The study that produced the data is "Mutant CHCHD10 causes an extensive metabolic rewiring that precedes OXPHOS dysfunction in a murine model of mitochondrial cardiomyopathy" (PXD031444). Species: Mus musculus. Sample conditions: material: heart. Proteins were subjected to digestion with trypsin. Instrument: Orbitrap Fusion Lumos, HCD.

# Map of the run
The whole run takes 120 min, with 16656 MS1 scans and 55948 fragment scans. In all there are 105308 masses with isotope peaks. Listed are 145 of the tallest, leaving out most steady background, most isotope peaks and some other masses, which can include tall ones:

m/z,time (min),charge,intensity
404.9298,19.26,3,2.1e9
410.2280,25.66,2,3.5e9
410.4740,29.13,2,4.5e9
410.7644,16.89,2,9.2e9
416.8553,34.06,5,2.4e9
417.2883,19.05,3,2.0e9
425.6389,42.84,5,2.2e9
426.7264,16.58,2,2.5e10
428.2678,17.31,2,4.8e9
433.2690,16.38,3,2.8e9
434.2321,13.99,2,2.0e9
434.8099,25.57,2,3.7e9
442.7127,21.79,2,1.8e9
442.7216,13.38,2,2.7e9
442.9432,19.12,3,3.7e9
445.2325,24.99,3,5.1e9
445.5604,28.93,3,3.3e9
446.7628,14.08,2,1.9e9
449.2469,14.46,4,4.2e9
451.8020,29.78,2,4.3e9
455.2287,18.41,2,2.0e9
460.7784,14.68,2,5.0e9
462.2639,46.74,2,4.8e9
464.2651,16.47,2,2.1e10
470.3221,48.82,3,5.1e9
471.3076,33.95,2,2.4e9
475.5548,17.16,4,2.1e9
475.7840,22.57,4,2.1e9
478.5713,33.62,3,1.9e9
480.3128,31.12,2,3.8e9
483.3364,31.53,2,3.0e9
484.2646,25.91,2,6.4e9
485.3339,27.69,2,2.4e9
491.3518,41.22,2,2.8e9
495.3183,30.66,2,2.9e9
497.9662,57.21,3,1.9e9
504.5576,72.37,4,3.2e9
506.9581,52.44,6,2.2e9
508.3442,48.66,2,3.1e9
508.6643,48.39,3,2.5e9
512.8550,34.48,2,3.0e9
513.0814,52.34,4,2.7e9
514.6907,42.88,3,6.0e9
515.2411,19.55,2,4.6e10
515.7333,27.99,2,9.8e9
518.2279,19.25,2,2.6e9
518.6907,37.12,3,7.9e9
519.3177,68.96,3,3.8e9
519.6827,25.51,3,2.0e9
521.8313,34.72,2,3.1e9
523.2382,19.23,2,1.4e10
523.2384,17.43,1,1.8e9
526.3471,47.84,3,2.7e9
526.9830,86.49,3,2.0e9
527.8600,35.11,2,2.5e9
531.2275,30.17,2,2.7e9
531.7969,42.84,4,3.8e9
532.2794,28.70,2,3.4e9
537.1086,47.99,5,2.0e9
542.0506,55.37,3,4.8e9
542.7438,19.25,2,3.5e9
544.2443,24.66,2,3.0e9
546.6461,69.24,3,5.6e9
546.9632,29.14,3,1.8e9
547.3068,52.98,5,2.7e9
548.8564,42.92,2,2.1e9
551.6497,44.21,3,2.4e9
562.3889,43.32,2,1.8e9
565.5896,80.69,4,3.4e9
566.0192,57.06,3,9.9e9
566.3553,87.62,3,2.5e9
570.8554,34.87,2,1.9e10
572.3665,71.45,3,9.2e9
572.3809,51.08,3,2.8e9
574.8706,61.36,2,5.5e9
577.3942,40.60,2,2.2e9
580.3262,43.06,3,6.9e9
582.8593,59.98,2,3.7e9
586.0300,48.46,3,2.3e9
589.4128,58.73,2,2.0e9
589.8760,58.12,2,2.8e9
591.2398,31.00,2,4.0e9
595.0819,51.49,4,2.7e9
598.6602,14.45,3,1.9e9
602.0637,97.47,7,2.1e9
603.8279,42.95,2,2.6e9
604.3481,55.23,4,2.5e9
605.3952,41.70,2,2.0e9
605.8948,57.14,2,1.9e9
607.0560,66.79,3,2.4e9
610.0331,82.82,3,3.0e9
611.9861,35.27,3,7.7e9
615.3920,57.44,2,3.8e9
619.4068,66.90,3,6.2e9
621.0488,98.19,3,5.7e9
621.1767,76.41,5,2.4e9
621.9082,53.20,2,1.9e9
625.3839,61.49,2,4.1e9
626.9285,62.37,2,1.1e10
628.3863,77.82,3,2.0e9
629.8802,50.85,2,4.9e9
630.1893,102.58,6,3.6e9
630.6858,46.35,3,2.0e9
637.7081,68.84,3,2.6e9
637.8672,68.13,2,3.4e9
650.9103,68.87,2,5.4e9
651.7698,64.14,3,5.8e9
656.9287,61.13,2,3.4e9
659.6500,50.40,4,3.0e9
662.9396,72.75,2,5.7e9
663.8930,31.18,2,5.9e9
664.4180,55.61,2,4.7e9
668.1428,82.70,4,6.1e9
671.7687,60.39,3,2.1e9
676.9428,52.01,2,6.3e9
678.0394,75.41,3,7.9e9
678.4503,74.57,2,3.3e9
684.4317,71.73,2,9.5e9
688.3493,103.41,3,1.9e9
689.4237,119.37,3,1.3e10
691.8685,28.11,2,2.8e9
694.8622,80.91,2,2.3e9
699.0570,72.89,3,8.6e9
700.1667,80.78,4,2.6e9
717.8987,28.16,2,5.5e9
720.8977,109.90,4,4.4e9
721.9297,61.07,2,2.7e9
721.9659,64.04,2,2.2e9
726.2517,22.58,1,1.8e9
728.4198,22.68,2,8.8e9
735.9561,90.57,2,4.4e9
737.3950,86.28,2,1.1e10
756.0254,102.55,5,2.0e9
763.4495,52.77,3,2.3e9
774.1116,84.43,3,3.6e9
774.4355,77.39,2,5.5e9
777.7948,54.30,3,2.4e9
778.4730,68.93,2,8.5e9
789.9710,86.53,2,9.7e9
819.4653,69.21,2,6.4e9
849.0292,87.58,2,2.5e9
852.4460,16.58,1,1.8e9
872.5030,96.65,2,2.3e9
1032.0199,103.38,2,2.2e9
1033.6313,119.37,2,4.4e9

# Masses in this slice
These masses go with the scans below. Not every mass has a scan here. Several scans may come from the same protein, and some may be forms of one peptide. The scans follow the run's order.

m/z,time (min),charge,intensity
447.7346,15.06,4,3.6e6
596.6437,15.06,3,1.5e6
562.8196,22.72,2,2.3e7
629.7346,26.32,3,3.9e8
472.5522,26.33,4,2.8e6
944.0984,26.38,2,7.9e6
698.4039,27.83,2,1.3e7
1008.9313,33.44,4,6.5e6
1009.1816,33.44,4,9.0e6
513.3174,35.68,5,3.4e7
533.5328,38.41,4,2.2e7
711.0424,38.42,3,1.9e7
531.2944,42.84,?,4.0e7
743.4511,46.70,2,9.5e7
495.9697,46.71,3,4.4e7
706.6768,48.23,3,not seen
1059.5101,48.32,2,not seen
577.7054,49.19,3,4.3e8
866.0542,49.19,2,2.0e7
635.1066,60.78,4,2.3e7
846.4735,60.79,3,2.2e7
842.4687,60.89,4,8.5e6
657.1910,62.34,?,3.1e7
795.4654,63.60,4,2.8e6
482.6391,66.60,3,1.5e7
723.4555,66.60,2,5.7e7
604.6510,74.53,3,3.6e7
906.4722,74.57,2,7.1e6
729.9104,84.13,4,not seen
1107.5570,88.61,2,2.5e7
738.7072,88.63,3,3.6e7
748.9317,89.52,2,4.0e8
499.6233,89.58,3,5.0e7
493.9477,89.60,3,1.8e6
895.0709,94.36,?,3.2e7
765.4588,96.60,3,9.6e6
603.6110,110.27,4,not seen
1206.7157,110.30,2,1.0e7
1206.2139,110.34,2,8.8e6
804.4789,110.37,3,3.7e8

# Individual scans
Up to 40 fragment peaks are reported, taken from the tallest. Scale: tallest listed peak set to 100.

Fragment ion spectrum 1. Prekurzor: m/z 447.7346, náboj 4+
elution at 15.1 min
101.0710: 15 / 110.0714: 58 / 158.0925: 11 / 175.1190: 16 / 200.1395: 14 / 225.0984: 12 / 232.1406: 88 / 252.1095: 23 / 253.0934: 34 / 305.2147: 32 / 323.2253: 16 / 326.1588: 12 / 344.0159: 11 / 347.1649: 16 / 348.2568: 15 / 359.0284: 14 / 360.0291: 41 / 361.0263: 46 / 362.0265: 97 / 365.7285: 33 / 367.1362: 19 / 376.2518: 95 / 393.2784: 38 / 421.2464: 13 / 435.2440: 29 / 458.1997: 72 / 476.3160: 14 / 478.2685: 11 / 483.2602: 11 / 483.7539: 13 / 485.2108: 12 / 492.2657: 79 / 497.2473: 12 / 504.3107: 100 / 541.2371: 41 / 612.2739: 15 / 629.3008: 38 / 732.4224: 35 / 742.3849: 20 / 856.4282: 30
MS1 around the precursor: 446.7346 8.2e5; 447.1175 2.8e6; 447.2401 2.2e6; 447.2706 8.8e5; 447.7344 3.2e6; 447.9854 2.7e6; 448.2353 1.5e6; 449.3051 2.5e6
Call: [TMTpro]-AQIN[Deamidated]HNIAM[Oxidation]QNGR (highly likely, 85%) or [TMTpro]-AQINHNIAM[Oxidation]QN[Deamidated]GR (less likely, 10%)
The fragments leave the site open.
Peak assignments (first sequence):
504.3107 b2
376.2518 b1
232.1406 y2
492.2657 b6 2+
110.0714 immonium H
732.4224 b4
253.0934 N[Deamidated]H internal
305.2147 whole tag
435.2440 b5 2+
252.1095 HN internal
367.1362 N[Deamidated]HN internal
175.1190 y1
348.2568 a1
101.0710 immonium Q
476.3160 a2
483.7539 b6-NH3 2+
225.0984 N[Deamidated]H-CO internal
483.2602 b6-H2O 2+
158.0925 y1-NH3

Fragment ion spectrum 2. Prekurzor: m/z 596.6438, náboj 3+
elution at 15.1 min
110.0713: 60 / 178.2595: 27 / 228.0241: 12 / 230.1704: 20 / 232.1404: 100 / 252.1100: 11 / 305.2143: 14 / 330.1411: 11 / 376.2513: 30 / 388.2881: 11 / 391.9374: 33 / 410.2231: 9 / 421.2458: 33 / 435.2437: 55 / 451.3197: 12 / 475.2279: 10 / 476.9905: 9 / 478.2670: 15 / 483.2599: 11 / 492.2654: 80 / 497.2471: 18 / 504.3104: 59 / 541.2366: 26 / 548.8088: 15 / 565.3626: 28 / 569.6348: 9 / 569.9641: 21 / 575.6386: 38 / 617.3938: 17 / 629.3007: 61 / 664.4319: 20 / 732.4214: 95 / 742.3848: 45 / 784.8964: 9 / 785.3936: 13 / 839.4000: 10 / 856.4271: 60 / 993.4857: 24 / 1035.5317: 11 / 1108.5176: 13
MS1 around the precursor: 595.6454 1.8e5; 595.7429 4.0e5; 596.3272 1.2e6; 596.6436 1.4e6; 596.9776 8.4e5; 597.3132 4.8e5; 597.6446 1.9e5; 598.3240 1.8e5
The same neutral mass as scan 1, in a different charge state and at about the same time. Recurring here: that scan's b1, b2, b4, b5 2+, b6 2+ and y2.
Call: [TMTpro]-AQIN[Deamidated]HNIAM[Oxidation]QNGR (almost certain, 99%)
Peak assignments:
232.1404 y2
732.4214 b4
492.2654 b6 2+
110.0713 immonium H
504.3104 b2
435.2437 b5 2+
376.2513 b1
617.3938 b3
548.8088 b7 2+
305.2143 whole tag
252.1100 HN internal
483.2599 b6-H2O 2+

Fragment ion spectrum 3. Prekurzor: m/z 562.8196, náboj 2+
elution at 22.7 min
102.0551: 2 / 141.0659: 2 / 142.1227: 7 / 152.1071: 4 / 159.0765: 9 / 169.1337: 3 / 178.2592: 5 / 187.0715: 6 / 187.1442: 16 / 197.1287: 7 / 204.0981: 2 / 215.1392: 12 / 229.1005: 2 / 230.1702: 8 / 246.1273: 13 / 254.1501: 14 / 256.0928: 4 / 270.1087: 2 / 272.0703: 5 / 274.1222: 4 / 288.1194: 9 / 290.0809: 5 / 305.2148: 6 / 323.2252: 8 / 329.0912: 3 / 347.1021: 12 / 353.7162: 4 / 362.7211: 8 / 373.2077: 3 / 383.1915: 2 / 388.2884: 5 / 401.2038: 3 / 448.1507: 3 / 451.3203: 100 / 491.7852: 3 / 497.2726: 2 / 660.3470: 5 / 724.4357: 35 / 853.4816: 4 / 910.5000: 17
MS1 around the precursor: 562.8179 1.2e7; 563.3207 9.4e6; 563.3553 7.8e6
Call: LTGEC[Carbamidomethyl]LK[TMTpro] (highly likely, 95%)
Peak assignments:
451.3203 y1
724.4357 y3
910.5000 y5
187.1442 a2
254.1501 b3-H2O
246.1273 C[Carbamidomethyl]L-CO internal
215.1392 b2
347.1021 GEC[Carbamidomethyl] internal
159.0765 TG internal
288.1194 TGE internal
197.1287 b2-H2O
187.0715 GE internal
305.2148 whole tag
290.0809 EC[Carbamidomethyl] internal
272.0703 EC[Carbamidomethyl]-H2O internal
274.1222 C[Carbamidomethyl]L internal
853.4816 y4
373.2077 a4
448.1507 TGEC[Carbamidomethyl] internal
401.2038 b4
329.0912 GEC[Carbamidomethyl]-H2O internal
270.1087 TGE-H2O internal
102.0551 immonium E
141.0659 TG-H2O internal
383.1915 b4-H2O
497.2726 y6-H2O 2+

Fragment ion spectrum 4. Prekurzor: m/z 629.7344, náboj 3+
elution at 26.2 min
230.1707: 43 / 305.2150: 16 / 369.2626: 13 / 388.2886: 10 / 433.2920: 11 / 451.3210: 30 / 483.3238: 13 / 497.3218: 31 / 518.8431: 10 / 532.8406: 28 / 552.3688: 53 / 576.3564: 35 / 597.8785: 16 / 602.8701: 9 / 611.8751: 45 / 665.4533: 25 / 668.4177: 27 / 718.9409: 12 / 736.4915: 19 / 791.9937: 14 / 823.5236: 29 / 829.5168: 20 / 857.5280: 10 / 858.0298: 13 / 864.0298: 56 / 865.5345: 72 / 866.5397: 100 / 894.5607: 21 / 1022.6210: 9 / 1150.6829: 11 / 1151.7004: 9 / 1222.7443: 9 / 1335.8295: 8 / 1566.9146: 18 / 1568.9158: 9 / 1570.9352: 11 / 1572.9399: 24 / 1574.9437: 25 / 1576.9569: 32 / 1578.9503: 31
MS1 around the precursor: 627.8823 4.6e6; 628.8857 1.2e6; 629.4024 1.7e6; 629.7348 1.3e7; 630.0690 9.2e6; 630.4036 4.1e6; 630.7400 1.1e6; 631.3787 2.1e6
Call: [TMTpro]-K[TMTpro]QQASAITK[TMTpro] (almost certain, 99%)
Peak assignments:
552.3688 y2
611.8751 b6 2+
576.3564 b5 2+
497.3218 b3 2+
451.3210 y1
823.5236 y5
532.8406 b4 2+
668.4177 b7 2+
665.4533 y3
894.5607 y6
736.4915 y4
305.2150 whole tag
369.2626 b1 2+
718.9409 b8 2+
433.2920 b2 2+
1150.6829 y8
1222.7443 b6
602.8701 b6-H2O 2+
1022.6210 y7
1151.7004 b5
1335.8295 b7

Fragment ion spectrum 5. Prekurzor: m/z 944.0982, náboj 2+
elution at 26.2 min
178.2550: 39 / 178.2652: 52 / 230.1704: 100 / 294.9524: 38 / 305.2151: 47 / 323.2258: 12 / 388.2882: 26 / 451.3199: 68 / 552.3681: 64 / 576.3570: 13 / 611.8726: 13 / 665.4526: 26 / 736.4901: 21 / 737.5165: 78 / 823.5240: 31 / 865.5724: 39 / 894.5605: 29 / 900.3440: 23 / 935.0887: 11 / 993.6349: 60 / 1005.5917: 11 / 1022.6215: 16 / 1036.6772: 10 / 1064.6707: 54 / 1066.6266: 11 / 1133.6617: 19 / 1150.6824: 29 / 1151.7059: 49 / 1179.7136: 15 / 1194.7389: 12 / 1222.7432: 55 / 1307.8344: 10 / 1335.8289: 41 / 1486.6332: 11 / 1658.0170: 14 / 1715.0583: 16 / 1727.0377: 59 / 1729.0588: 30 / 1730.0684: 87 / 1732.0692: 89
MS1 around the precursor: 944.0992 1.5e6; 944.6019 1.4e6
The same neutral mass as scan 4, at another charge and at about the same time. Shared peaks include scan 4's y1, y2, y3, y4, y5, y6, y7 and y8.
Call: [TMTpro]-K[TMTpro]QQASAITK[TMTpro] (almost certain, 99%)
Peak assignments:
737.5165 b1
451.3199 y1
552.3681 y2
993.6349 b3
1222.7432 b6
1064.6707 b4
1151.7059 b5
305.2151 whole tag
1335.8289 b7
865.5724 b2
823.5240 y5
894.5605 y6
1150.6824 y8
665.4526 y3
736.4901 y4
1133.6617 y8-NH3
1022.6215 y7
611.8726 b6 2+
576.3570 b5 2+
1194.7389 a6
1005.5917 y7-NH3
935.0887 precursor-H2O 2+
1036.6772 a4
1307.8344 a7

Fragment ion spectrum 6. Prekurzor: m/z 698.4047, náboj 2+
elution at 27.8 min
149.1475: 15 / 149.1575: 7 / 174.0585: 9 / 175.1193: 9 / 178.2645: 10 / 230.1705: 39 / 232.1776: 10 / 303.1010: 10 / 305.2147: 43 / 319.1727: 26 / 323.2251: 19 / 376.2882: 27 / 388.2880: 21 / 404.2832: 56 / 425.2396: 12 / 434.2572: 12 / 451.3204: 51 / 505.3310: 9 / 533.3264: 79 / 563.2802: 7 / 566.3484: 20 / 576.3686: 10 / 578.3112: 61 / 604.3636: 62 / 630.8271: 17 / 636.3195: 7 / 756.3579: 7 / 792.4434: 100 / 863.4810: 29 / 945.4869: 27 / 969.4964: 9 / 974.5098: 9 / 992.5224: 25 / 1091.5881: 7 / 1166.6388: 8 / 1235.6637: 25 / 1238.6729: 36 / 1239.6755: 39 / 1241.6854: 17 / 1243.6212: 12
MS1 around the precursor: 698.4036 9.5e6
Call: [TMTpro]-VEAPEDK[TMTpro] (almost certain, 99%)
Peak assignments:
792.4434 y4
533.3264 b2
604.3636 b3
404.2832 b1
451.3204 y1
305.2147 whole tag
863.4810 y5
376.2882 a1
945.4869 b6
992.5224 y6
566.3484 y2
576.3686 a3
505.3310 a2
974.5098 y6-H2O

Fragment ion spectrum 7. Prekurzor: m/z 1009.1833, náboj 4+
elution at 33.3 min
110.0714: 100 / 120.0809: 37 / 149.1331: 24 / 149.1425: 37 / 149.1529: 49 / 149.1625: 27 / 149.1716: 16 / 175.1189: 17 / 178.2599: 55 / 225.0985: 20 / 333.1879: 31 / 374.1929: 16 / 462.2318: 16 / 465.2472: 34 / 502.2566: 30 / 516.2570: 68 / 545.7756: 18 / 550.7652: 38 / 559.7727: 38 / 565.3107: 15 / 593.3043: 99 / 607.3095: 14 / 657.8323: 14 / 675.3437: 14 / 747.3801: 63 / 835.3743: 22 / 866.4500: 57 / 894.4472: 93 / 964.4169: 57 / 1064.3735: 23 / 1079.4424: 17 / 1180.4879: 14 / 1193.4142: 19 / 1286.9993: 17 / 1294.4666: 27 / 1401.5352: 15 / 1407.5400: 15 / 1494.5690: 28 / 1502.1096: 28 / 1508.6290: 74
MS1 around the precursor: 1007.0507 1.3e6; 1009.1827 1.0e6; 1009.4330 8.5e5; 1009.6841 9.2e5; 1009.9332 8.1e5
Call: [TMTpro]-C[Carbamidomethyl]QPGFHSLTEAGC[Carbamidomethyl]RPC[Carbamidomethyl]SC[Carbamidomethyl]DPSGSTDEC[Carbamidomethyl]NVETGR selected as M+1 (highly likely, 85%)
Peak assignments:
110.0714 immonium H
593.3043 b2
894.4472 b5
1508.6290 y14
516.2570 b6 2+
747.3801 b4
866.4500 a5
964.4169 y8
559.7727 b7 2+
550.7652 b7-H2O 2+
120.0809 immonium F
465.2472 b1
333.1879 y3
835.3743 y7
225.0985 HS internal
175.1189 y1
1079.4424 y9
462.2318 y4
565.3107 a2
1401.5352 y25 2+
607.3095 b8-H2O 2+
675.3437 y6
1180.4879 y10
657.8323 b9-H2O 2+

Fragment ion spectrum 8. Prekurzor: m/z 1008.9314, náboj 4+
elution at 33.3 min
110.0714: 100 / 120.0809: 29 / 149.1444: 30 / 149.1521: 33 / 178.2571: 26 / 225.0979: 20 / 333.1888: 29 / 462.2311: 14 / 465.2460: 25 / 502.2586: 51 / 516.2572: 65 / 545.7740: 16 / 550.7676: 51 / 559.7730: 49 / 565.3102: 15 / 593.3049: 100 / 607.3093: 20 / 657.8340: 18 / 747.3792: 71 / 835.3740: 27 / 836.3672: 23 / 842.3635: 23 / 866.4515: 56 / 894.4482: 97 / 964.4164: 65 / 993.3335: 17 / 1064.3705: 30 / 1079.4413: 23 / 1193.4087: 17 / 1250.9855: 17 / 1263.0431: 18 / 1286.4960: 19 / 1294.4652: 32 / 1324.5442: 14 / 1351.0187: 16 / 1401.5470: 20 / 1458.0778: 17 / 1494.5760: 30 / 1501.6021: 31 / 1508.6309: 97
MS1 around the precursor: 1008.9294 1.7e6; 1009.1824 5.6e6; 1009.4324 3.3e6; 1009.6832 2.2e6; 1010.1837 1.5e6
Call: [TMTpro]-C[Carbamidomethyl]QPGFHSLTEAGC[Carbamidomethyl]RPC[Carbamidomethyl]SC[Carbamidomethyl]DPSGSTDEC[Carbamidomethyl]NVETGR (almost certain, 99%)
Peak assignments:
593.3049 b2
110.0714 immonium H
1508.6309 y14
894.4482 b5
747.3792 b4
964.4164 y8
516.2572 b6 2+
866.4515 a5
550.7676 b7-H2O 2+
559.7730 b7 2+
1501.6021 y27 2+
333.1888 y3
120.0809 immonium F
835.3740 y7
465.2460 b1
1079.4413 y9
842.3635 b19 3+
1401.5470 y25 2+
225.0979 HS internal
607.3093 b8-H2O 2+
1286.4960 y23 2+
657.8340 b9-H2O 2+
1263.0431 b19 2+
1250.9855 y22 2+
1458.0778 y26 2+
1351.0187 y24 2+
565.3102 a2
1324.5442 y12
462.2311 y4

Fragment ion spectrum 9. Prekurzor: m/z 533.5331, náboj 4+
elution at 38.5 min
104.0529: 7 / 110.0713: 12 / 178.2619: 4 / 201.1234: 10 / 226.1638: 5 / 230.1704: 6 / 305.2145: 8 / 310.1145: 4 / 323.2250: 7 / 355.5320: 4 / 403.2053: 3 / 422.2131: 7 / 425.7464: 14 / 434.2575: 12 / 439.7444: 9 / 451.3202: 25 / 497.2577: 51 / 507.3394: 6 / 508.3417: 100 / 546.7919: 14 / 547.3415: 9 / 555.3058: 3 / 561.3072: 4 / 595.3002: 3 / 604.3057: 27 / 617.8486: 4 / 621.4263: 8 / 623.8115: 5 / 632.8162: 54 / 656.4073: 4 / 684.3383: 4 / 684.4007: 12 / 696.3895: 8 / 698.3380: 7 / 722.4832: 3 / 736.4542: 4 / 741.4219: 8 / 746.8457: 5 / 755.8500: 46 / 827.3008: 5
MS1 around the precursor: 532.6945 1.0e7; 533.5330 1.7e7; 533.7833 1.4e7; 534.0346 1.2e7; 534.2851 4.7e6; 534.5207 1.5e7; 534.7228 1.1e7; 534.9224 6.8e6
Call: [TMTpro]-EIHGHDVDGMDLGK[TMTpro] (almost certain, 99%)
Peak assignments:
508.3417 y2
632.8162 b9 2+
497.2577 b6 2+
755.8500 b11 2+
604.3057 b8 2+
451.3202 y1
546.7919 b7 2+
110.0713 immonium H
434.2575 b1
684.4007 b3
547.3415 b2
439.7444 b5 2+
621.4263 y3
741.4219 b4
305.2145 whole tag
104.0529 immonium M
422.2131 b9 3+
698.3380 b10 2+
746.8457 b11-H2O 2+
226.1638 y1 2+
623.8115 b9-H2O 2+
656.4073 a3
736.4542 y4
310.1145 GHD internal
403.2053 b8 3+
595.3002 b8-H2O 2+

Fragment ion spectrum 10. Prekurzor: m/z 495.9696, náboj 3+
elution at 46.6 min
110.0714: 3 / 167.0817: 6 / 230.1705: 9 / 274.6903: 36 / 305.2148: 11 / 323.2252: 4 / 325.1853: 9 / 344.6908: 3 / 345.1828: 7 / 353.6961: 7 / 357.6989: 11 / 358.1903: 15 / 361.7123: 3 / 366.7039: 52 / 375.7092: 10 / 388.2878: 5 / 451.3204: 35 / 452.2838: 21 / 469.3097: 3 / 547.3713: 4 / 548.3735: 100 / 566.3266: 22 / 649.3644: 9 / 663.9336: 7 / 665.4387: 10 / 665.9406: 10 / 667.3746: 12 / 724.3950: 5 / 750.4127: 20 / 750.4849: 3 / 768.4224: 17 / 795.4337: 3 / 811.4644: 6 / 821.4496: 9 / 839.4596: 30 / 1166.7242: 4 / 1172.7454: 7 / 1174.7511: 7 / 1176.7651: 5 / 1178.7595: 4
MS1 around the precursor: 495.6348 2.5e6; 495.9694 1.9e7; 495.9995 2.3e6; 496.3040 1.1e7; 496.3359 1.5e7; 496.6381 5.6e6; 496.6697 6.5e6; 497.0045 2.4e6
Call: [TMTpro]-FNTTAVPK[TMTpro] (almost certain, 99%)
Peak assignments:
548.3735 y2
274.6903 y2 2+
451.3204 y1
839.4596 b5
566.3266 b2
452.2838 b1
750.4127 b4-H2O
768.4224 b4
667.3746 b3
305.2148 whole tag
649.3644 b3-H2O
821.4496 b5-H2O
811.4644 a5

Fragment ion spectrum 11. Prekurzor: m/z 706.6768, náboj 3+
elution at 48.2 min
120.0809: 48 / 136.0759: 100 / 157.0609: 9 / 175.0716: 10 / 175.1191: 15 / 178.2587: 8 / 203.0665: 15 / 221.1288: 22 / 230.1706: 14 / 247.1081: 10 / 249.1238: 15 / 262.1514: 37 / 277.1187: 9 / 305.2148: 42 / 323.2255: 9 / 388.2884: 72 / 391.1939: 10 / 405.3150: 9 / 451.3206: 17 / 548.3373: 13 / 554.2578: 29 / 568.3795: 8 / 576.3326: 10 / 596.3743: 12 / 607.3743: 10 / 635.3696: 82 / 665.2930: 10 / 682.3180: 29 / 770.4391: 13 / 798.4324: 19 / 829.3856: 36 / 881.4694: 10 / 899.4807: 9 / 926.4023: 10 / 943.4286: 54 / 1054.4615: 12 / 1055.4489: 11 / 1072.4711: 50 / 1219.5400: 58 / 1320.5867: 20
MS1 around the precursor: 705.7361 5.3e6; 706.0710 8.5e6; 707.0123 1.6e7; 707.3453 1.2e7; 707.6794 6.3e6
Call: SDK[TMTpro]YTFENFQYESR (almost certain, 99%)
Peak assignments:
136.0759 immonium Y
635.3696 b3
1219.5400 y9
943.4286 y7
1072.4711 y8
120.0809 immonium F
305.2148 whole tag
262.1514 y2
829.3856 y6
554.2578 y4
682.3180 y5
221.1288 TF-CO internal
1320.5867 y10
798.4324 b4
249.1238 TF internal
175.1191 y1
203.0665 b2
548.3373 DK[TMTpro] internal
770.4391 a4
596.3743 K[TMTpro]Y internal
1054.4615 y8-H2O
1055.4489 y8-NH3
391.1939 y3
607.3743 a3
881.4694 b5-H2O
665.2930 y5-NH3
926.4023 y7-NH3
175.0716 a2
899.4807 b5
277.1187 FE internal
568.3795 K[TMTpro]Y-CO internal

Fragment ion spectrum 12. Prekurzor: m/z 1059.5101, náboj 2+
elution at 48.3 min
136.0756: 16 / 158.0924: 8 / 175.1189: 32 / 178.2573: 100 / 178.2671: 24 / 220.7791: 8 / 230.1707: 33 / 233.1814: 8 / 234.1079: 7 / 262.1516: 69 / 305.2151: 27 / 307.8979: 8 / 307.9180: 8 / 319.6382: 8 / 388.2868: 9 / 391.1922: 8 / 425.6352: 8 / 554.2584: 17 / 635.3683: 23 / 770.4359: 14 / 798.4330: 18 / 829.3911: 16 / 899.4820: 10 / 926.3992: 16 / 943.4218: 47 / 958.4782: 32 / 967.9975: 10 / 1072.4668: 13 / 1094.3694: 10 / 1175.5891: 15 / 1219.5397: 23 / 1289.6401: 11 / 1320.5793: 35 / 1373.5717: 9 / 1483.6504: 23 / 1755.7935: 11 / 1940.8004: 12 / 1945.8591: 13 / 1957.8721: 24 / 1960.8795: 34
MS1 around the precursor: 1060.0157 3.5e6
The same neutral mass as scan 11, in a different charge state and at about the same time. The peaks in common include scan 11's y2, y3, y4, y6, y7, y8, y9 and y10.
Call: SDK[TMTpro]YTFENFQYESR (almost certain, 99%)
Peak assignments:
262.1516 y2
943.4218 y7
1320.5793 y10
958.4782 y12 2+
175.1189 y1
305.2151 whole tag
1483.6504 y11
635.3683 b3
1219.5397 y9
798.4330 b4
554.2584 y4
829.3911 y6
136.0756 immonium Y
926.3992 y7-NH3
1175.5891 b7
770.4359 a4
1072.4668 y8
1289.6401 b8
899.4820 b5
391.1922 y3
158.0924 y1-NH3

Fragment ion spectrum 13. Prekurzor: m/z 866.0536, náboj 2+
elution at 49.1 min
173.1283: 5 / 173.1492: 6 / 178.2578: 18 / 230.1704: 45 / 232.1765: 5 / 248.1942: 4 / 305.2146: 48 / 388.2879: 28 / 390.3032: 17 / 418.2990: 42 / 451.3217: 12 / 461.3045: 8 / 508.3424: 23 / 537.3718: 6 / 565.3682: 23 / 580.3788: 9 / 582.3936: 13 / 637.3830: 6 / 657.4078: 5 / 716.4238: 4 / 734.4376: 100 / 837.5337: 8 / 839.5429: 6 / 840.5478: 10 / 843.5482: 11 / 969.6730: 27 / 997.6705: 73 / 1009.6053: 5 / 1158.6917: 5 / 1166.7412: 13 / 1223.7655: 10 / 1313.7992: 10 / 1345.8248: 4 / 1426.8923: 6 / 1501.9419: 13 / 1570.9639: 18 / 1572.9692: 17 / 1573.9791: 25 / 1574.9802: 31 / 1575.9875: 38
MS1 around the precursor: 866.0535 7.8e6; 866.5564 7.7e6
Call: [TMTpro]-LFK[TMTpro]PEGK[TMTpro] (almost certain, 99%)
Peak assignments:
734.4376 y4
997.6705 b3
305.2146 whole tag
418.2990 b1
969.6730 a3
565.3682 b2
508.3424 y2
390.3032 a1
1166.7412 y5
451.3217 y1
1223.7655 b5
1313.7992 y6
580.3788 FK[TMTpro] internal
637.3830 y3
537.3718 a2
657.4078 y6 2+
716.4238 y4-H2O

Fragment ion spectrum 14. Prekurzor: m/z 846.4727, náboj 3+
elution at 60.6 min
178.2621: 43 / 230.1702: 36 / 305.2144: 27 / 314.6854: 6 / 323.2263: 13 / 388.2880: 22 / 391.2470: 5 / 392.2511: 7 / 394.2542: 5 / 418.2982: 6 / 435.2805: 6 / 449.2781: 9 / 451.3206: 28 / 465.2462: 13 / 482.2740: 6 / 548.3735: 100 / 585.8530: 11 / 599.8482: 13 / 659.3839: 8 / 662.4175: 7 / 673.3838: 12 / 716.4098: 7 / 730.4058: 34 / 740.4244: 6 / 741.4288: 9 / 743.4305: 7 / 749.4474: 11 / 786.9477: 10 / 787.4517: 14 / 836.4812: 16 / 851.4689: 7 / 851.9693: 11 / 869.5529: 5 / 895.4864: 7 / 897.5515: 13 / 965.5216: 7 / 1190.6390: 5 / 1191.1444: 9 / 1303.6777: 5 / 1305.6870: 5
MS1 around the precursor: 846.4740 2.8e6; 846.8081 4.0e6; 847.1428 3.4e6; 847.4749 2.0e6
Call: [TMTpro]-C[Carbamidomethyl]K[TMTpro]PGFFNLESSNPK[TMTpro] (almost certain, 99%)
Peak assignments:
548.3735 y2
730.4058 b7 2+
451.3206 y1
305.2144 whole tag
836.4812 y5
787.4517 b8 2+ M+1
897.5515 b2
465.2462 b1
599.8482 b5 2+
673.3838 b6 2+
851.9693 b9 2+ M+1
749.4474 y4
786.9477 b8 2+
449.2781 b2 2+
965.5216 y6
662.4175 y3
851.4689 b9 2+
869.5529 a2

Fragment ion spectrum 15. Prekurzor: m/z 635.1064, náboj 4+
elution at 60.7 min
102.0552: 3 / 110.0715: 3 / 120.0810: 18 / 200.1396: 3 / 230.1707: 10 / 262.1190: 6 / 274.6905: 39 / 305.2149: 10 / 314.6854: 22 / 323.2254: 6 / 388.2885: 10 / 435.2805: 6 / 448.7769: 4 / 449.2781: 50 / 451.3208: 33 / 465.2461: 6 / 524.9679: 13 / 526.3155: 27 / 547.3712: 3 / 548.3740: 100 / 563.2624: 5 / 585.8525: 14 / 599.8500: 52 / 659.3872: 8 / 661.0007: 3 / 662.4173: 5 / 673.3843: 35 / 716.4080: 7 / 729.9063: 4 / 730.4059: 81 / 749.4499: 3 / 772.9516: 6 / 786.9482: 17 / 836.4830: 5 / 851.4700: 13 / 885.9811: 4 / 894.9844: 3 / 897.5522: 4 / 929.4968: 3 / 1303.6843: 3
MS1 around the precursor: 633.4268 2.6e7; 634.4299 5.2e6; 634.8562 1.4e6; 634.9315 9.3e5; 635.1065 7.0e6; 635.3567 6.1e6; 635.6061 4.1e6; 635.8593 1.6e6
Same neutral mass as scan 14, in a different charge state and at about the same time. Shared peaks include that scan's b7 2+, b8 2+, b9 2+, y1, y2, y3, y4 and y5.
Call: [TMTpro]-C[Carbamidomethyl]K[TMTpro]PGFFNLESSNPK[TMTpro] (almost certain, 99%)
Peak assignments:
548.3740 y2
730.4059 b7 2+
599.8500 b5 2+
449.2781 b2 2+
274.6905 y2 2+
673.3843 b6 2+
451.3208 y1
526.3155 b4 2+
120.0810 immonium F
786.9482 b8 2+
851.4700 b9 2+
305.2149 whole tag
465.2461 b1
262.1190 FN internal
836.4830 y5
662.4173 y3
563.2624 PGFFN internal
885.9811 b10-H2O 2+
897.5522 b2
894.9844 b10 2+
929.4968 b11-H2O 2+
749.4499 y4
102.0552 immonium E

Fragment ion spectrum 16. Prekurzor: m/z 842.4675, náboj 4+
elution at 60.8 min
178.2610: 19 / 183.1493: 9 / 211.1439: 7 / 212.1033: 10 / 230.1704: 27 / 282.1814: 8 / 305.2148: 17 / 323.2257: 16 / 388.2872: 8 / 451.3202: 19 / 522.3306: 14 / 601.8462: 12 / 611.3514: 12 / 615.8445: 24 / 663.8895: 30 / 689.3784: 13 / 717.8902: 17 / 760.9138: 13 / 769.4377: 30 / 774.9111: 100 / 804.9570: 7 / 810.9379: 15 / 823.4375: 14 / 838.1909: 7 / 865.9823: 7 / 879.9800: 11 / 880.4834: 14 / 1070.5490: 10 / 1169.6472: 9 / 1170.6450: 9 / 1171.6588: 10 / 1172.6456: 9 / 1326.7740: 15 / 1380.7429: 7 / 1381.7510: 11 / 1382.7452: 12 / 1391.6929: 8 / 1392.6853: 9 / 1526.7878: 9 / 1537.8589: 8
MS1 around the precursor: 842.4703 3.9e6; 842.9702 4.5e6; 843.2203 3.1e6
Call: [TMTpro]-C[Carbamidomethyl]K[TMTpro]EGFFGNPLAPNPADK[TMTpro]C[Carbamidomethyl]K[TMTpro] (almost certain, 99%)
Peak assignments:
774.9111 b8 2+
663.8895 y6 2+
769.4377 y8 2+
615.8445 b5 2+
451.3202 y1
717.8902 b7 2+
305.2148 whole tag
1326.7740 y6
880.4834 b10 2+ M+1
522.3306 y3 2+
823.4375 b9 2+
689.3784 b6 2+
611.3514 y2
879.9800 b10 2+
212.1033 NP internal
183.1493 PL-CO internal
1537.8589 y8
282.1814 PLA internal
211.1439 PL internal
804.9570 y9 2+

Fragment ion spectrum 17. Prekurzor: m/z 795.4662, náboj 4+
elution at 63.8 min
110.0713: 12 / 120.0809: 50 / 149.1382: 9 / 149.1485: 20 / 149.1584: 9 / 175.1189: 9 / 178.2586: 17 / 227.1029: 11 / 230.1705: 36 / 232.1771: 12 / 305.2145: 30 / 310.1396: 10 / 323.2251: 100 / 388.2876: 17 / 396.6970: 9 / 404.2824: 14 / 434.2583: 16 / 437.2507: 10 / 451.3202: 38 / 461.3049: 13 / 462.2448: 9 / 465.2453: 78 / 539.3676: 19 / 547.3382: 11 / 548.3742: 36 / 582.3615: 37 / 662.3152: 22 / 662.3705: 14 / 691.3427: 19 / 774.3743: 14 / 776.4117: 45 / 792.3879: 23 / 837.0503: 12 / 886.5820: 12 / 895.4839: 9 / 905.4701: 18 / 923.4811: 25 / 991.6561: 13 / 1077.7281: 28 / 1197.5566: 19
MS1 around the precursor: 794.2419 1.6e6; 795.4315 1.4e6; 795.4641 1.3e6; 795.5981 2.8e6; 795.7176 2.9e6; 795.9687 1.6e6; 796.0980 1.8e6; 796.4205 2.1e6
Call: [TMTpro]-ELDNFC[Carbamidomethyl]NPIVYK[TMTpro]PK[TMTpro]PK[TMTpro] (almost certain, 99%)
Peak assignments:
120.0809 immonium F
776.4117 b4
451.3202 y1
548.3742 y2
305.2145 whole tag
1077.7281 y4
923.4811 b5
1197.5566 b7
539.3676 y4 2+
905.4701 b5-H2O
434.2583 b1
662.3705 b3
991.6561 y9 2+
886.5820 y7 2+
837.0503 y6 2+
547.3382 b2
895.4839 a5

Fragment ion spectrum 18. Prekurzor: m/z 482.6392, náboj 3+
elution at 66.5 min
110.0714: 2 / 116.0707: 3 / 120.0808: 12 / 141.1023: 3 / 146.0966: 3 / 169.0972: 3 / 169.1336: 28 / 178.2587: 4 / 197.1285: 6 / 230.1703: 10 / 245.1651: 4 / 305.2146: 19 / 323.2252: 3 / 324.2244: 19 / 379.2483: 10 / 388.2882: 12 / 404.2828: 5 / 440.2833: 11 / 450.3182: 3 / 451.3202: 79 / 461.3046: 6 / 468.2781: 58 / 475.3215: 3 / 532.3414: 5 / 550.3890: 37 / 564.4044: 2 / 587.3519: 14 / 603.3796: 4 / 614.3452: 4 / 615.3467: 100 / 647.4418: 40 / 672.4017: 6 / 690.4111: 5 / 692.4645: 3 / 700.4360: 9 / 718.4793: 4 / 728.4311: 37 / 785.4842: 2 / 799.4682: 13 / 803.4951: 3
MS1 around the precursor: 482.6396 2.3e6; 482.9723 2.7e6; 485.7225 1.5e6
Call: [TMTpro]-YFIAPVK[TMTpro] (almost certain, 99%)
Peak assignments:
615.3467 b2
451.3202 y1
468.2781 b1
647.4418 y3
550.3890 y2
728.4311 b3
169.1336 PV-CO internal
305.2146 whole tag
324.2244 y3 2+
587.3519 a2
799.4682 b4
120.0808 immonium F
440.2833 a1
700.4360 a3
197.1285 PV internal
718.4793 y4
141.1023 AP-CO internal
169.0972 AP internal

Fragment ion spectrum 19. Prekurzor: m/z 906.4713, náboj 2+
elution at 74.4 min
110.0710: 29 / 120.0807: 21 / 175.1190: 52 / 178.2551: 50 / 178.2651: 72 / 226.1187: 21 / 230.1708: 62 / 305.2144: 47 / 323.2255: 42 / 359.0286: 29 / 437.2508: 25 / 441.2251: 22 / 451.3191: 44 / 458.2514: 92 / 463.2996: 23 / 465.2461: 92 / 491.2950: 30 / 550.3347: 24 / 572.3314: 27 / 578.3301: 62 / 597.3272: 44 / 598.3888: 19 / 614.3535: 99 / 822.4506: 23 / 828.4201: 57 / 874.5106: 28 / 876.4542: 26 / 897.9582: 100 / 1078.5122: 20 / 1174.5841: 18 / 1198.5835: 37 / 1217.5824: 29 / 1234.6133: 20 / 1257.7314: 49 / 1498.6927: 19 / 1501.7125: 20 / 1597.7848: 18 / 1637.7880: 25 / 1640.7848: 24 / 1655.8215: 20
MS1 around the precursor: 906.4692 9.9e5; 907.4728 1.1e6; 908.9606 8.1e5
Call: [TMTpro]-C[Carbamidomethyl]LPFFNDRPWR (almost certain, 99%)
Peak assignments:
897.9582 precursor-NH3 2+
614.3535 y4
465.2461 b1
458.2514 y3
578.3301 b2
175.1190 y1
305.2144 whole tag
597.3272 y4-NH3
1198.5835 b7
1217.5824 y9-NH3
437.2508 a1
550.3347 a2
822.4506 b4
441.2251 y3-NH3
120.0807 immonium F
1234.6133 y9

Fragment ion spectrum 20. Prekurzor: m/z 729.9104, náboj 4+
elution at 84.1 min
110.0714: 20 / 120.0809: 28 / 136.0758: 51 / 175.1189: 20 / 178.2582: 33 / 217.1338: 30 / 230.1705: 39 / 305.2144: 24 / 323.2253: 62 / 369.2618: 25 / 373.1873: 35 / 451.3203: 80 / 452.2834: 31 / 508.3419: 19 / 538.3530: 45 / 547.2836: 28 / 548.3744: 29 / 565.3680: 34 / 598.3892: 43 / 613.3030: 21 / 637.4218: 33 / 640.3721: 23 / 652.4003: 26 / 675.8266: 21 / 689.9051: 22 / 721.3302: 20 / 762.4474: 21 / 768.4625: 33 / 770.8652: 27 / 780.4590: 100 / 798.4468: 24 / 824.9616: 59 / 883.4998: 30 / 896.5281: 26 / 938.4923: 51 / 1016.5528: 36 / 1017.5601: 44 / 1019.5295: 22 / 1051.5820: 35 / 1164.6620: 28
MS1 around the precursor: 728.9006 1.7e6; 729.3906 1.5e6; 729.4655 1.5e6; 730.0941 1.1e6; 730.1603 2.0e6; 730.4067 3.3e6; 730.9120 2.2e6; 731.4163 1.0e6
Call: [TMTpro]-K[TMTpro]PVADC[Carbamidomethyl]VISIPSFFTDAERR (highly likely, 90%)
Peak assignments:
120.0809 immonium F
369.2618 b1 2+
305.2144 whole tag
640.3721 b6 2+
689.9051 b7 2+
613.3030 y10 2+
175.1189 y1

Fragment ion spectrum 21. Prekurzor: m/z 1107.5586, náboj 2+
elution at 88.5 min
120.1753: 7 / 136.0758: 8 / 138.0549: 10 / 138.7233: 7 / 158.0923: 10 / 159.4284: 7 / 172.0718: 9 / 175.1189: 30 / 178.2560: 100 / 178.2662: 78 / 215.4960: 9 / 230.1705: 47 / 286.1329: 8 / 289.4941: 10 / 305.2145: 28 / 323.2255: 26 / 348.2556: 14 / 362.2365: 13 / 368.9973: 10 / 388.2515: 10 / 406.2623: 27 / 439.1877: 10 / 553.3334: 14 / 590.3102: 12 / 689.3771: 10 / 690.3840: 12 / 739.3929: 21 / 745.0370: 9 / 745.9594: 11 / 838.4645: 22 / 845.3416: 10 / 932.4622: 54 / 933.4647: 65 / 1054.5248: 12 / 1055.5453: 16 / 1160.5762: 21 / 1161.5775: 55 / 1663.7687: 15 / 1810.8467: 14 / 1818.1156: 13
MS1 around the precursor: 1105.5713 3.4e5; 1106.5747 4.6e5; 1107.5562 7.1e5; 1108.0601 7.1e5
Call: [TMTpro]-TFGEVTDLDNEVNGMLR (almost certain, 99%)
Peak assignments:
932.4622 y8
175.1189 y1
305.2145 whole tag
406.2623 b1
838.4645 b5
739.3929 b4
1160.5762 y10
553.3334 b2
590.3102 y5
689.3771 y6
158.0923 y1-NH3

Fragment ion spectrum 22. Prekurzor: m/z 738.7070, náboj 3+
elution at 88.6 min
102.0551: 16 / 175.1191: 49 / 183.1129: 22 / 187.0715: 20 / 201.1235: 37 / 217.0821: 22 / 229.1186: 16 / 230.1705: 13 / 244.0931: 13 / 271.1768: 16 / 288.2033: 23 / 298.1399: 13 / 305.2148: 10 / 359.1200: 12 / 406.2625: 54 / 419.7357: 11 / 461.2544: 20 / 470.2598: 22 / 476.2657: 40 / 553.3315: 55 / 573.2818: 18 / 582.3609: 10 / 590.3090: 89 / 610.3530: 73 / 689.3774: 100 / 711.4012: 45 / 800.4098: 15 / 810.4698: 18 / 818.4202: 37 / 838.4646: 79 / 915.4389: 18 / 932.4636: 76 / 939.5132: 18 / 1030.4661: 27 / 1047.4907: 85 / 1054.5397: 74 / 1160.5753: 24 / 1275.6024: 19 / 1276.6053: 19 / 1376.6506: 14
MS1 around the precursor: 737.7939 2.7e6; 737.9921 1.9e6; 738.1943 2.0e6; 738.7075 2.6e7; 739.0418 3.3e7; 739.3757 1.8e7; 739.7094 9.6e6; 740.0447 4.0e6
The same neutral mass as scan 21, at another charge and at about the same time. Recurring here: that scan's b1, b2, b5, y1, y5, y6, y8 and y10.
Call: [TMTpro]-TFGEVTDLDNEVNGMLR (almost certain, 99%)
Peak assignments:
689.3774 y6
590.3090 y5
1047.4907 y9
838.4646 b5
932.4636 y8
1054.5397 b7
610.3530 b3
553.3315 b2
406.2625 b1
175.1191 y1
476.2657 y4
818.4202 y7
201.1235 VT internal
1030.4661 y9-NH3
1160.5753 y10
288.2033 y2
183.1129 VT-H2O internal
217.0821 TD internal
187.0715 GE internal
1276.6053 y11 M+1
1275.6024 y11
939.5132 b6
915.4389 y8-NH3
810.4698 a5
573.2818 y5-NH3
229.1186 EV internal
271.1768 y2-NH3
102.0551 immonium E
800.4098 y7-H2O
1376.6506 y12
244.0931 NE internal
359.1200 DNE internal
582.3609 a3
305.2148 whole tag

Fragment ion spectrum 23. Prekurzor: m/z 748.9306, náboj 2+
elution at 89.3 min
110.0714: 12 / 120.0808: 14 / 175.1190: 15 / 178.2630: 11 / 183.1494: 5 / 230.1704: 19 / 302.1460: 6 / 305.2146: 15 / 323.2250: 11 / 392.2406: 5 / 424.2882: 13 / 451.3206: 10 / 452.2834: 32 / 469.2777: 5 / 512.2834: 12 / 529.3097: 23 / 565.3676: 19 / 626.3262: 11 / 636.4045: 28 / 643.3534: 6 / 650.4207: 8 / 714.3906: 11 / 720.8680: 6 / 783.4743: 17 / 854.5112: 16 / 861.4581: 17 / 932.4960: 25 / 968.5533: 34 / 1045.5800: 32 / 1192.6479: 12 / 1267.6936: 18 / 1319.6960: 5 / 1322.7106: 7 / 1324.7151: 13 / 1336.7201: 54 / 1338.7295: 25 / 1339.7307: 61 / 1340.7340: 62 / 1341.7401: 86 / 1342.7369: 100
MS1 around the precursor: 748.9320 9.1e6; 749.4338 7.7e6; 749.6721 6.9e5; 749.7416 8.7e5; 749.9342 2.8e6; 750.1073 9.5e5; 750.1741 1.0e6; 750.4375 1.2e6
Call: [TMTpro]-FLAFANPLSGR (almost certain, 99%)
Peak assignments:
968.5533 b6
452.2834 b1
1045.5800 y10
636.4045 b3
932.4960 y9
529.3097 y5
565.3676 b2
783.4743 b4
861.4581 y8
854.5112 b5
305.2146 whole tag
175.1190 y1
120.0808 immonium F
424.2882 a1
512.2834 y5-NH3
626.3262 y6-NH3
714.3906 y7
643.3534 y6
302.1460 y3-NH3

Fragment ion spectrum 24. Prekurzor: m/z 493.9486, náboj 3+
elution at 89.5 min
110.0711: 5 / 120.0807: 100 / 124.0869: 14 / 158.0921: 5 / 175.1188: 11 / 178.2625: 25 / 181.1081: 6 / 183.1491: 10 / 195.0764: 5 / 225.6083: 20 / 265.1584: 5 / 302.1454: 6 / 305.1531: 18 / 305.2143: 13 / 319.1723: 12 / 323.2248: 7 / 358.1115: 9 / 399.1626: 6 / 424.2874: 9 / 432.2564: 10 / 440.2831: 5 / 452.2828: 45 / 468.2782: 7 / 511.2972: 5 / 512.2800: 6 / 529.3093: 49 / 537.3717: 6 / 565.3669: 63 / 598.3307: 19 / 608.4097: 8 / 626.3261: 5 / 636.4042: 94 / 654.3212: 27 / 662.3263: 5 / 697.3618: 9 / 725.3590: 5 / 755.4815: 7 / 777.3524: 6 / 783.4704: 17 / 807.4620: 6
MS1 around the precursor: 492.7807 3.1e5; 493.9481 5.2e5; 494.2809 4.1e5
Relative to scan 23, the neutral mass is about 17.02 Da lighter. The peaks in common include scan 23's b1, b2, b3, b4, y1 and y5. Moved by the same mass: that scan's y6 to 626.3261, y7 to 697.3618.
Call: [TMTpro]-FLAFAN[Ammonia-loss]PLSGR (more likely than not, 75%)
Peak assignments:
120.0807 immonium F
636.4042 b3
565.3669 b2
529.3093 y5
452.2828 b1
305.1531 y6-NH3 2+
783.4704 b4
305.2143 whole tag
319.1723 y3
175.1188 y1
432.2564 y4
697.3618 y7
424.2874 a1
608.4097 a3
755.4815 a4
512.2800 y5-NH3
302.1454 y3-NH3
537.3717 a2
158.0921 y1-NH3
626.3261 y6
195.0764 N[Ammonia-loss]P internal
511.2972 y5-H2O
265.1584 y5 2+

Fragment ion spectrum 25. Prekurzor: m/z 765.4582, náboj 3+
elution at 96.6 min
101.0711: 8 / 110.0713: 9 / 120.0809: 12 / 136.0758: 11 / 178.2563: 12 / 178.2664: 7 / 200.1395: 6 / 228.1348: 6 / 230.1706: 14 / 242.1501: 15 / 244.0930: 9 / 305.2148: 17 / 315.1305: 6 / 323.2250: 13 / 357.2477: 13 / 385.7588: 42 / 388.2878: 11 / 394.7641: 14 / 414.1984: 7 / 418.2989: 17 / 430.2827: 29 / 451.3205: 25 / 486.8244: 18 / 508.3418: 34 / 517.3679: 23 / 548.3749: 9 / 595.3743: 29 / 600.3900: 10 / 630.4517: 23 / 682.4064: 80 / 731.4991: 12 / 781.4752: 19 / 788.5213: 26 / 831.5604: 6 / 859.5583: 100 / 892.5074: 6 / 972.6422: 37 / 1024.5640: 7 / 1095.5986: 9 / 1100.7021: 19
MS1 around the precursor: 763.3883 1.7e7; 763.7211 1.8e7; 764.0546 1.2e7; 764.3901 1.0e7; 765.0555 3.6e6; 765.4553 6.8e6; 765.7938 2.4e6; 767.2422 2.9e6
Call: [TMTpro]-LVLTGAIQVADQVSSGK[TMTpro] (almost certain, 99%)
Peak assignments:
859.5583 b6
682.4064 y4
972.6422 b7
508.3418 y2
595.3743 y3
788.5213 b5
451.3205 y1
517.3679 b2
630.4517 b3
781.4752 y5
1100.7021 b8
418.2989 b1
305.2148 whole tag
242.1501 IQ internal
731.4991 b4
1095.5986 y8
244.0930 DQ internal
101.0711 immonium Q
414.1984 QVAD internal
1024.5640 y7
892.5074 y6-NH3
315.1305 ADQ internal
200.1395 QV-CO internal
831.5604 a6
228.1348 QV internal

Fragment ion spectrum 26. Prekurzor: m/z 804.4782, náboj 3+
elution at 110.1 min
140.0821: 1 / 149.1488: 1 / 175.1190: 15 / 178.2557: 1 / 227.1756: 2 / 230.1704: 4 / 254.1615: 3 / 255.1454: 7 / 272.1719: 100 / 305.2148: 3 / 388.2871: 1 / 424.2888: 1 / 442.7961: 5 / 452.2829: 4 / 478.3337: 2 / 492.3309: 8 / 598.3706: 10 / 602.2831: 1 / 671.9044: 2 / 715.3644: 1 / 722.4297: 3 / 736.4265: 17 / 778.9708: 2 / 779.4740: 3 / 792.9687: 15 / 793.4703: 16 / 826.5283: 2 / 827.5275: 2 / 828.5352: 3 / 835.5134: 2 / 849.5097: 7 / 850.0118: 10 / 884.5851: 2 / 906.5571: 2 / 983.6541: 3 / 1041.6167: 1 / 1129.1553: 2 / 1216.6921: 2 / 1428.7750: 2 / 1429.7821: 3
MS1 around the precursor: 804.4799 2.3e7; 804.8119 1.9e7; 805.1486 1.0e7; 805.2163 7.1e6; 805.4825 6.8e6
Call: [TMTpro]-FK[TMTpro]VPDFELLLLTDPR (almost certain, 99%)
Peak assignments:
272.1719 y2
736.4265 b7 2+
793.4703 b8 2+ M+1
175.1190 y1
792.9687 b8 2+
850.0118 b9 2+ M+1
598.3706 b5 2+
492.3309 b3 2+
849.5097 b9 2+
255.1454 y2-NH3
442.7961 b2 2+
452.2829 b1
1429.7821 y12 M+1
983.6541 b3
254.1615 y2-H2O
305.2148 whole tag
1428.7750 y12
1216.6921 y10
884.5851 b2
671.9044 b6 2+
227.1756 LL internal
715.3644 PDFELL internal
424.2888 a1
602.2831 PDFEL internal

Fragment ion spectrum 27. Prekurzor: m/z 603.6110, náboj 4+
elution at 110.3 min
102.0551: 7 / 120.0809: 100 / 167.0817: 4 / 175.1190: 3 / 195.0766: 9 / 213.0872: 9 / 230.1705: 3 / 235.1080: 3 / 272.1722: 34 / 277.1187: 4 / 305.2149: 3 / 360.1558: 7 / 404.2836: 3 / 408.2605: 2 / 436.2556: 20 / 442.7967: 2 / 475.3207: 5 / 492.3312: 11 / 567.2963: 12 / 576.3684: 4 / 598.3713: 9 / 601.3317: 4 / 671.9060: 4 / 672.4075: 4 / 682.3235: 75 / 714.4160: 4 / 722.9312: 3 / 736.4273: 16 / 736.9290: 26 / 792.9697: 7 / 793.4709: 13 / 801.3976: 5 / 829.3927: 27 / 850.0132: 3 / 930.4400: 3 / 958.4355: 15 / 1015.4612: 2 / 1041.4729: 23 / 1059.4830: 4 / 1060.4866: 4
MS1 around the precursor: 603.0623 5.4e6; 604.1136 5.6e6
Same neutral mass as scan 26, at another charge and at about the same time. The peaks in common include that scan's b2 2+, b3 2+, b5 2+, b6 2+, b7 2+, b8 2+, y1 and y2.
Call: [TMTpro]-FK[TMTpro]VPDFELLLLTDPR (almost certain, 99%)
Peak assignments:
120.0809 immonium F
272.1722 y2
736.9290 b7 2+ M+1
736.4273 b7 2+
793.4709 b8 2+ M+1
492.3312 b3 2+
598.3713 b5 2+
360.1558 PDF internal
102.0551 immonium E
792.9697 b8 2+
672.4075 b6 2+ M+1
714.4160 y6
671.9060 b6 2+
601.3317 y5
305.2149 whole tag
175.1190 y1
442.7967 b2 2+

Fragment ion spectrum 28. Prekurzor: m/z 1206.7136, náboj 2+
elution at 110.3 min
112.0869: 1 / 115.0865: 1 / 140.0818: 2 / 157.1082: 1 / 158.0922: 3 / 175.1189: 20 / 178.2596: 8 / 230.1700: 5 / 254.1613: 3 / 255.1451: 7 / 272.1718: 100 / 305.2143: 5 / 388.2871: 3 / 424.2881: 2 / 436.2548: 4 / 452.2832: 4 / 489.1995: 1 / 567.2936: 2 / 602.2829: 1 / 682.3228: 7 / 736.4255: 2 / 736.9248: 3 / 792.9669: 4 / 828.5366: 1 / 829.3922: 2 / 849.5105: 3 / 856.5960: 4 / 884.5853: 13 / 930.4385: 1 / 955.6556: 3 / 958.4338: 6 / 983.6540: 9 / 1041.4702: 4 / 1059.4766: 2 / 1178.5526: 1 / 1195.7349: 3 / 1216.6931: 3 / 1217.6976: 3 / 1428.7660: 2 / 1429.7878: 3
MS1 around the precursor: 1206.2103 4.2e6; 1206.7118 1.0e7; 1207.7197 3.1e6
Call: [TMTpro]-FK[TMTpro]VPDFELLLLTDPR selected as M+1 (almost certain, 99%)
Peak assignments:
272.1718 y2
175.1189 y1
884.5853 b2
983.6540 b3
255.1451 y2-NH3
305.2143 whole tag
452.2832 b1
792.9669 b8 2+
856.5960 a2
955.6556 a3
254.1613 y2-H2O
1217.6976 y10 M+1
1216.6931 y10
1195.7349 b5
158.0922 y1-NH3
849.5105 b9 2+
736.9248 b7 2+ M+1
736.4255 b7 2+
424.2881 a1
1428.7660 y12
602.2829 PDFEL internal
112.0869 immonium R-NH3
157.1082 y1-H2O
489.1995 PDFE internal

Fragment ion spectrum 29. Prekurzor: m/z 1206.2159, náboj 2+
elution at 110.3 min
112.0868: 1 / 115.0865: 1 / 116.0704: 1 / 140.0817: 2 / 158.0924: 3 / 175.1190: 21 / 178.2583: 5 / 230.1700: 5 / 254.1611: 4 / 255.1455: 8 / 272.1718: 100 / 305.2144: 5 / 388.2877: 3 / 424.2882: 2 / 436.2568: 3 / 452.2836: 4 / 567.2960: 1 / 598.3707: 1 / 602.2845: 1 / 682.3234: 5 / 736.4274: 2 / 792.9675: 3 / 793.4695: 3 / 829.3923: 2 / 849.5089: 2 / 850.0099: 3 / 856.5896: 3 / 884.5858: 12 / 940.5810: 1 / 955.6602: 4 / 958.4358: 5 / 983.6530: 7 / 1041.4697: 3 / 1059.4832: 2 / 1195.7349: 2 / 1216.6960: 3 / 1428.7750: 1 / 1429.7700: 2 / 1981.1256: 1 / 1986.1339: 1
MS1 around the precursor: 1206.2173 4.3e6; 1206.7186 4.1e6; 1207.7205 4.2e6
Same neutral mass as scan 27, in a different charge state and at about the same time. Shared peaks include scan 27's b7 2+, b8 2+, y1 and y2.
Call: [TMTpro]-FK[TMTpro]VPDFELLLLTDPR (almost certain, 99%)
Peak assignments:
272.1718 y2
175.1190 y1
884.5858 b2
255.1455 y2-NH3
983.6530 b3
305.2144 whole tag
452.2836 b1
955.6602 a3
254.1611 y2-H2O
793.4695 b8 2+ M+1
792.9675 b8 2+
158.0924 y1-NH3
1216.6960 y10
856.5896 a2
850.0099 b9 2+ M+1
1195.7349 b5
424.2882 a1
736.4274 b7 2+
849.5089 b9 2+
112.0868 immonium R-NH3
602.2845 PDFEL internal
940.5810 y8
1428.7750 y12

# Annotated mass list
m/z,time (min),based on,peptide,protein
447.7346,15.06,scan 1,[TMTpro]-AQIN[Deamidated]HNIAM[Oxidation]QNGR (site uncertain),Myoz2
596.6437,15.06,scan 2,[TMTpro]-AQIN[Deamidated]HNIAM[Oxidation]QNGR,Myoz2
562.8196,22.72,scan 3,LTGEC[Carbamidomethyl]LK[TMTpro],Lamc1
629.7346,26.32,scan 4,[TMTpro]-K[TMTpro]QQASAITK[TMTpro],Myoz2
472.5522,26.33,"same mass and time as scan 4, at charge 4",[TMTpro]-K[TMTpro]QQASAITK[TMTpro],Myoz2
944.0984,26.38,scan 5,[TMTpro]-K[TMTpro]QQASAITK[TMTpro],Myoz2
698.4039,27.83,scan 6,[TMTpro]-VEAPEDK[TMTpro],Hspa4l
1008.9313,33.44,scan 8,[TMTpro]-C[Carbamidomethyl]QPGFHSLTEAGC[Carbamidomethyl]RPC[Carbamidomethyl]SC[Carbamidomethyl]DPSGSTDEC[Carbamidomethyl]NVETGR,a variant or close relative of Lamc1
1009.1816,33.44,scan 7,[TMTpro]-C[Carbamidomethyl]QPGFHSLTEAGC[Carbamidomethyl]RPC[Carbamidomethyl]SC[Carbamidomethyl]DPSGSTDEC[Carbamidomethyl]NVETGR selected as M+1,a variant or close relative of Lamc1
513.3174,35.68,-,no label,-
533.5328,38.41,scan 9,[TMTpro]-EIHGHDVDGMDLGK[TMTpro],Myoz2
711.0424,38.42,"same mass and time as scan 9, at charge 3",[TMTpro]-EIHGHDVDGMDLGK[TMTpro],Myoz2
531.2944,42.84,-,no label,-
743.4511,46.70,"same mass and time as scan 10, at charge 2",[TMTpro]-FNTTAVPK[TMTpro],Myoz2
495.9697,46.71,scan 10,[TMTpro]-FNTTAVPK[TMTpro],Myoz2
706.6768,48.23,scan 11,SDK[TMTpro]YTFENFQYESR,Myoz2
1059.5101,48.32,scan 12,SDK[TMTpro]YTFENFQYESR,Myoz2
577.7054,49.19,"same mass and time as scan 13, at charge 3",[TMTpro]-LFK[TMTpro]PEGK[TMTpro],Myoz2
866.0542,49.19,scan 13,[TMTpro]-LFK[TMTpro]PEGK[TMTpro],Myoz2
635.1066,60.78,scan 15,[TMTpro]-C[Carbamidomethyl]K[TMTpro]PGFFNLESSNPK[TMTpro],Lamc1
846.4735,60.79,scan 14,[TMTpro]-C[Carbamidomethyl]K[TMTpro]PGFFNLESSNPK[TMTpro],Lamc1
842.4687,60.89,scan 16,[TMTpro]-C[Carbamidomethyl]K[TMTpro]EGFFGNPLAPNPADK[TMTpro]C[Carbamidomethyl]K[TMTpro],Lamc1
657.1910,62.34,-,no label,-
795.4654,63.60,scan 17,[TMTpro]-ELDNFC[Carbamidomethyl]NPIVYK[TMTpro]PK[TMTpro]PK[TMTpro],Hspa4l
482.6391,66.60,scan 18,[TMTpro]-YFIAPVK[TMTpro],Lamc1
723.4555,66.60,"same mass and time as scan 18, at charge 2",[TMTpro]-YFIAPVK[TMTpro],Lamc1
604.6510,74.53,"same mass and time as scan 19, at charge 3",[TMTpro]-C[Carbamidomethyl]LPFFNDRPWR,Lamc1
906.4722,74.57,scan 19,[TMTpro]-C[Carbamidomethyl]LPFFNDRPWR,Lamc1
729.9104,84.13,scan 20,[TMTpro]-K[TMTpro]PVADC[Carbamidomethyl]VISIPSFFTDAERR,Hspa4l
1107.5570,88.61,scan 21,[TMTpro]-TFGEVTDLDNEVNGMLR,Lamc1
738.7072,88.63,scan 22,[TMTpro]-TFGEVTDLDNEVNGMLR,Lamc1
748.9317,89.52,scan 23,[TMTpro]-FLAFANPLSGR,Myoz2
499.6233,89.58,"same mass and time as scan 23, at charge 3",[TMTpro]-FLAFANPLSGR,Myoz2
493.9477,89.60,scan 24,[TMTpro]-FLAFAN[Ammonia-loss]PLSGR (uncertain),"Myoz2, if the peptide is right"
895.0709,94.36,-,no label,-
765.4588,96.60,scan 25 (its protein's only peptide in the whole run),[TMTpro]-LVLTGAIQVADQVSSGK[TMTpro],Mtm1 (rests on one peptide)
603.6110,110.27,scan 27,[TMTpro]-FK[TMTpro]VPDFELLLLTDPR,Myoz2
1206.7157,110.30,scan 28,[TMTpro]-FK[TMTpro]VPDFELLLLTDPR selected as M+1,Myoz2
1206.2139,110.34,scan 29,[TMTpro]-FK[TMTpro]VPDFELLLLTDPR,Myoz2
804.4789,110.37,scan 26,[TMTpro]-FK[TMTpro]VPDFELLLLTDPR,Myoz2

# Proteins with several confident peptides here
- Scans 1, 2, 4, 5, 9, 10, 11, 12, 13, 23, 26, 27, 28 and 29: 8 peptides of Myozenin-2 (Myoz2, Q9JJW5). These scans cover residues 12-34, 65-91, 139-146, 170-176 and 204-229 of its 264 residues. Scan 24 may belong here too.
- Scans 3, 7, 8, 14, 15, 16, 18, 19, 21 and 22: 7 peptides of Laminin subunit gamma-1 (Lamc1, P02468) or of its close relatives.
- Scans 6, 17 and 20: 3 peptides of Heat shock 70 kDa protein 4L (Hspa4l, P48722). These scans cover residues 135-154 and 777-799 of its 838 residues.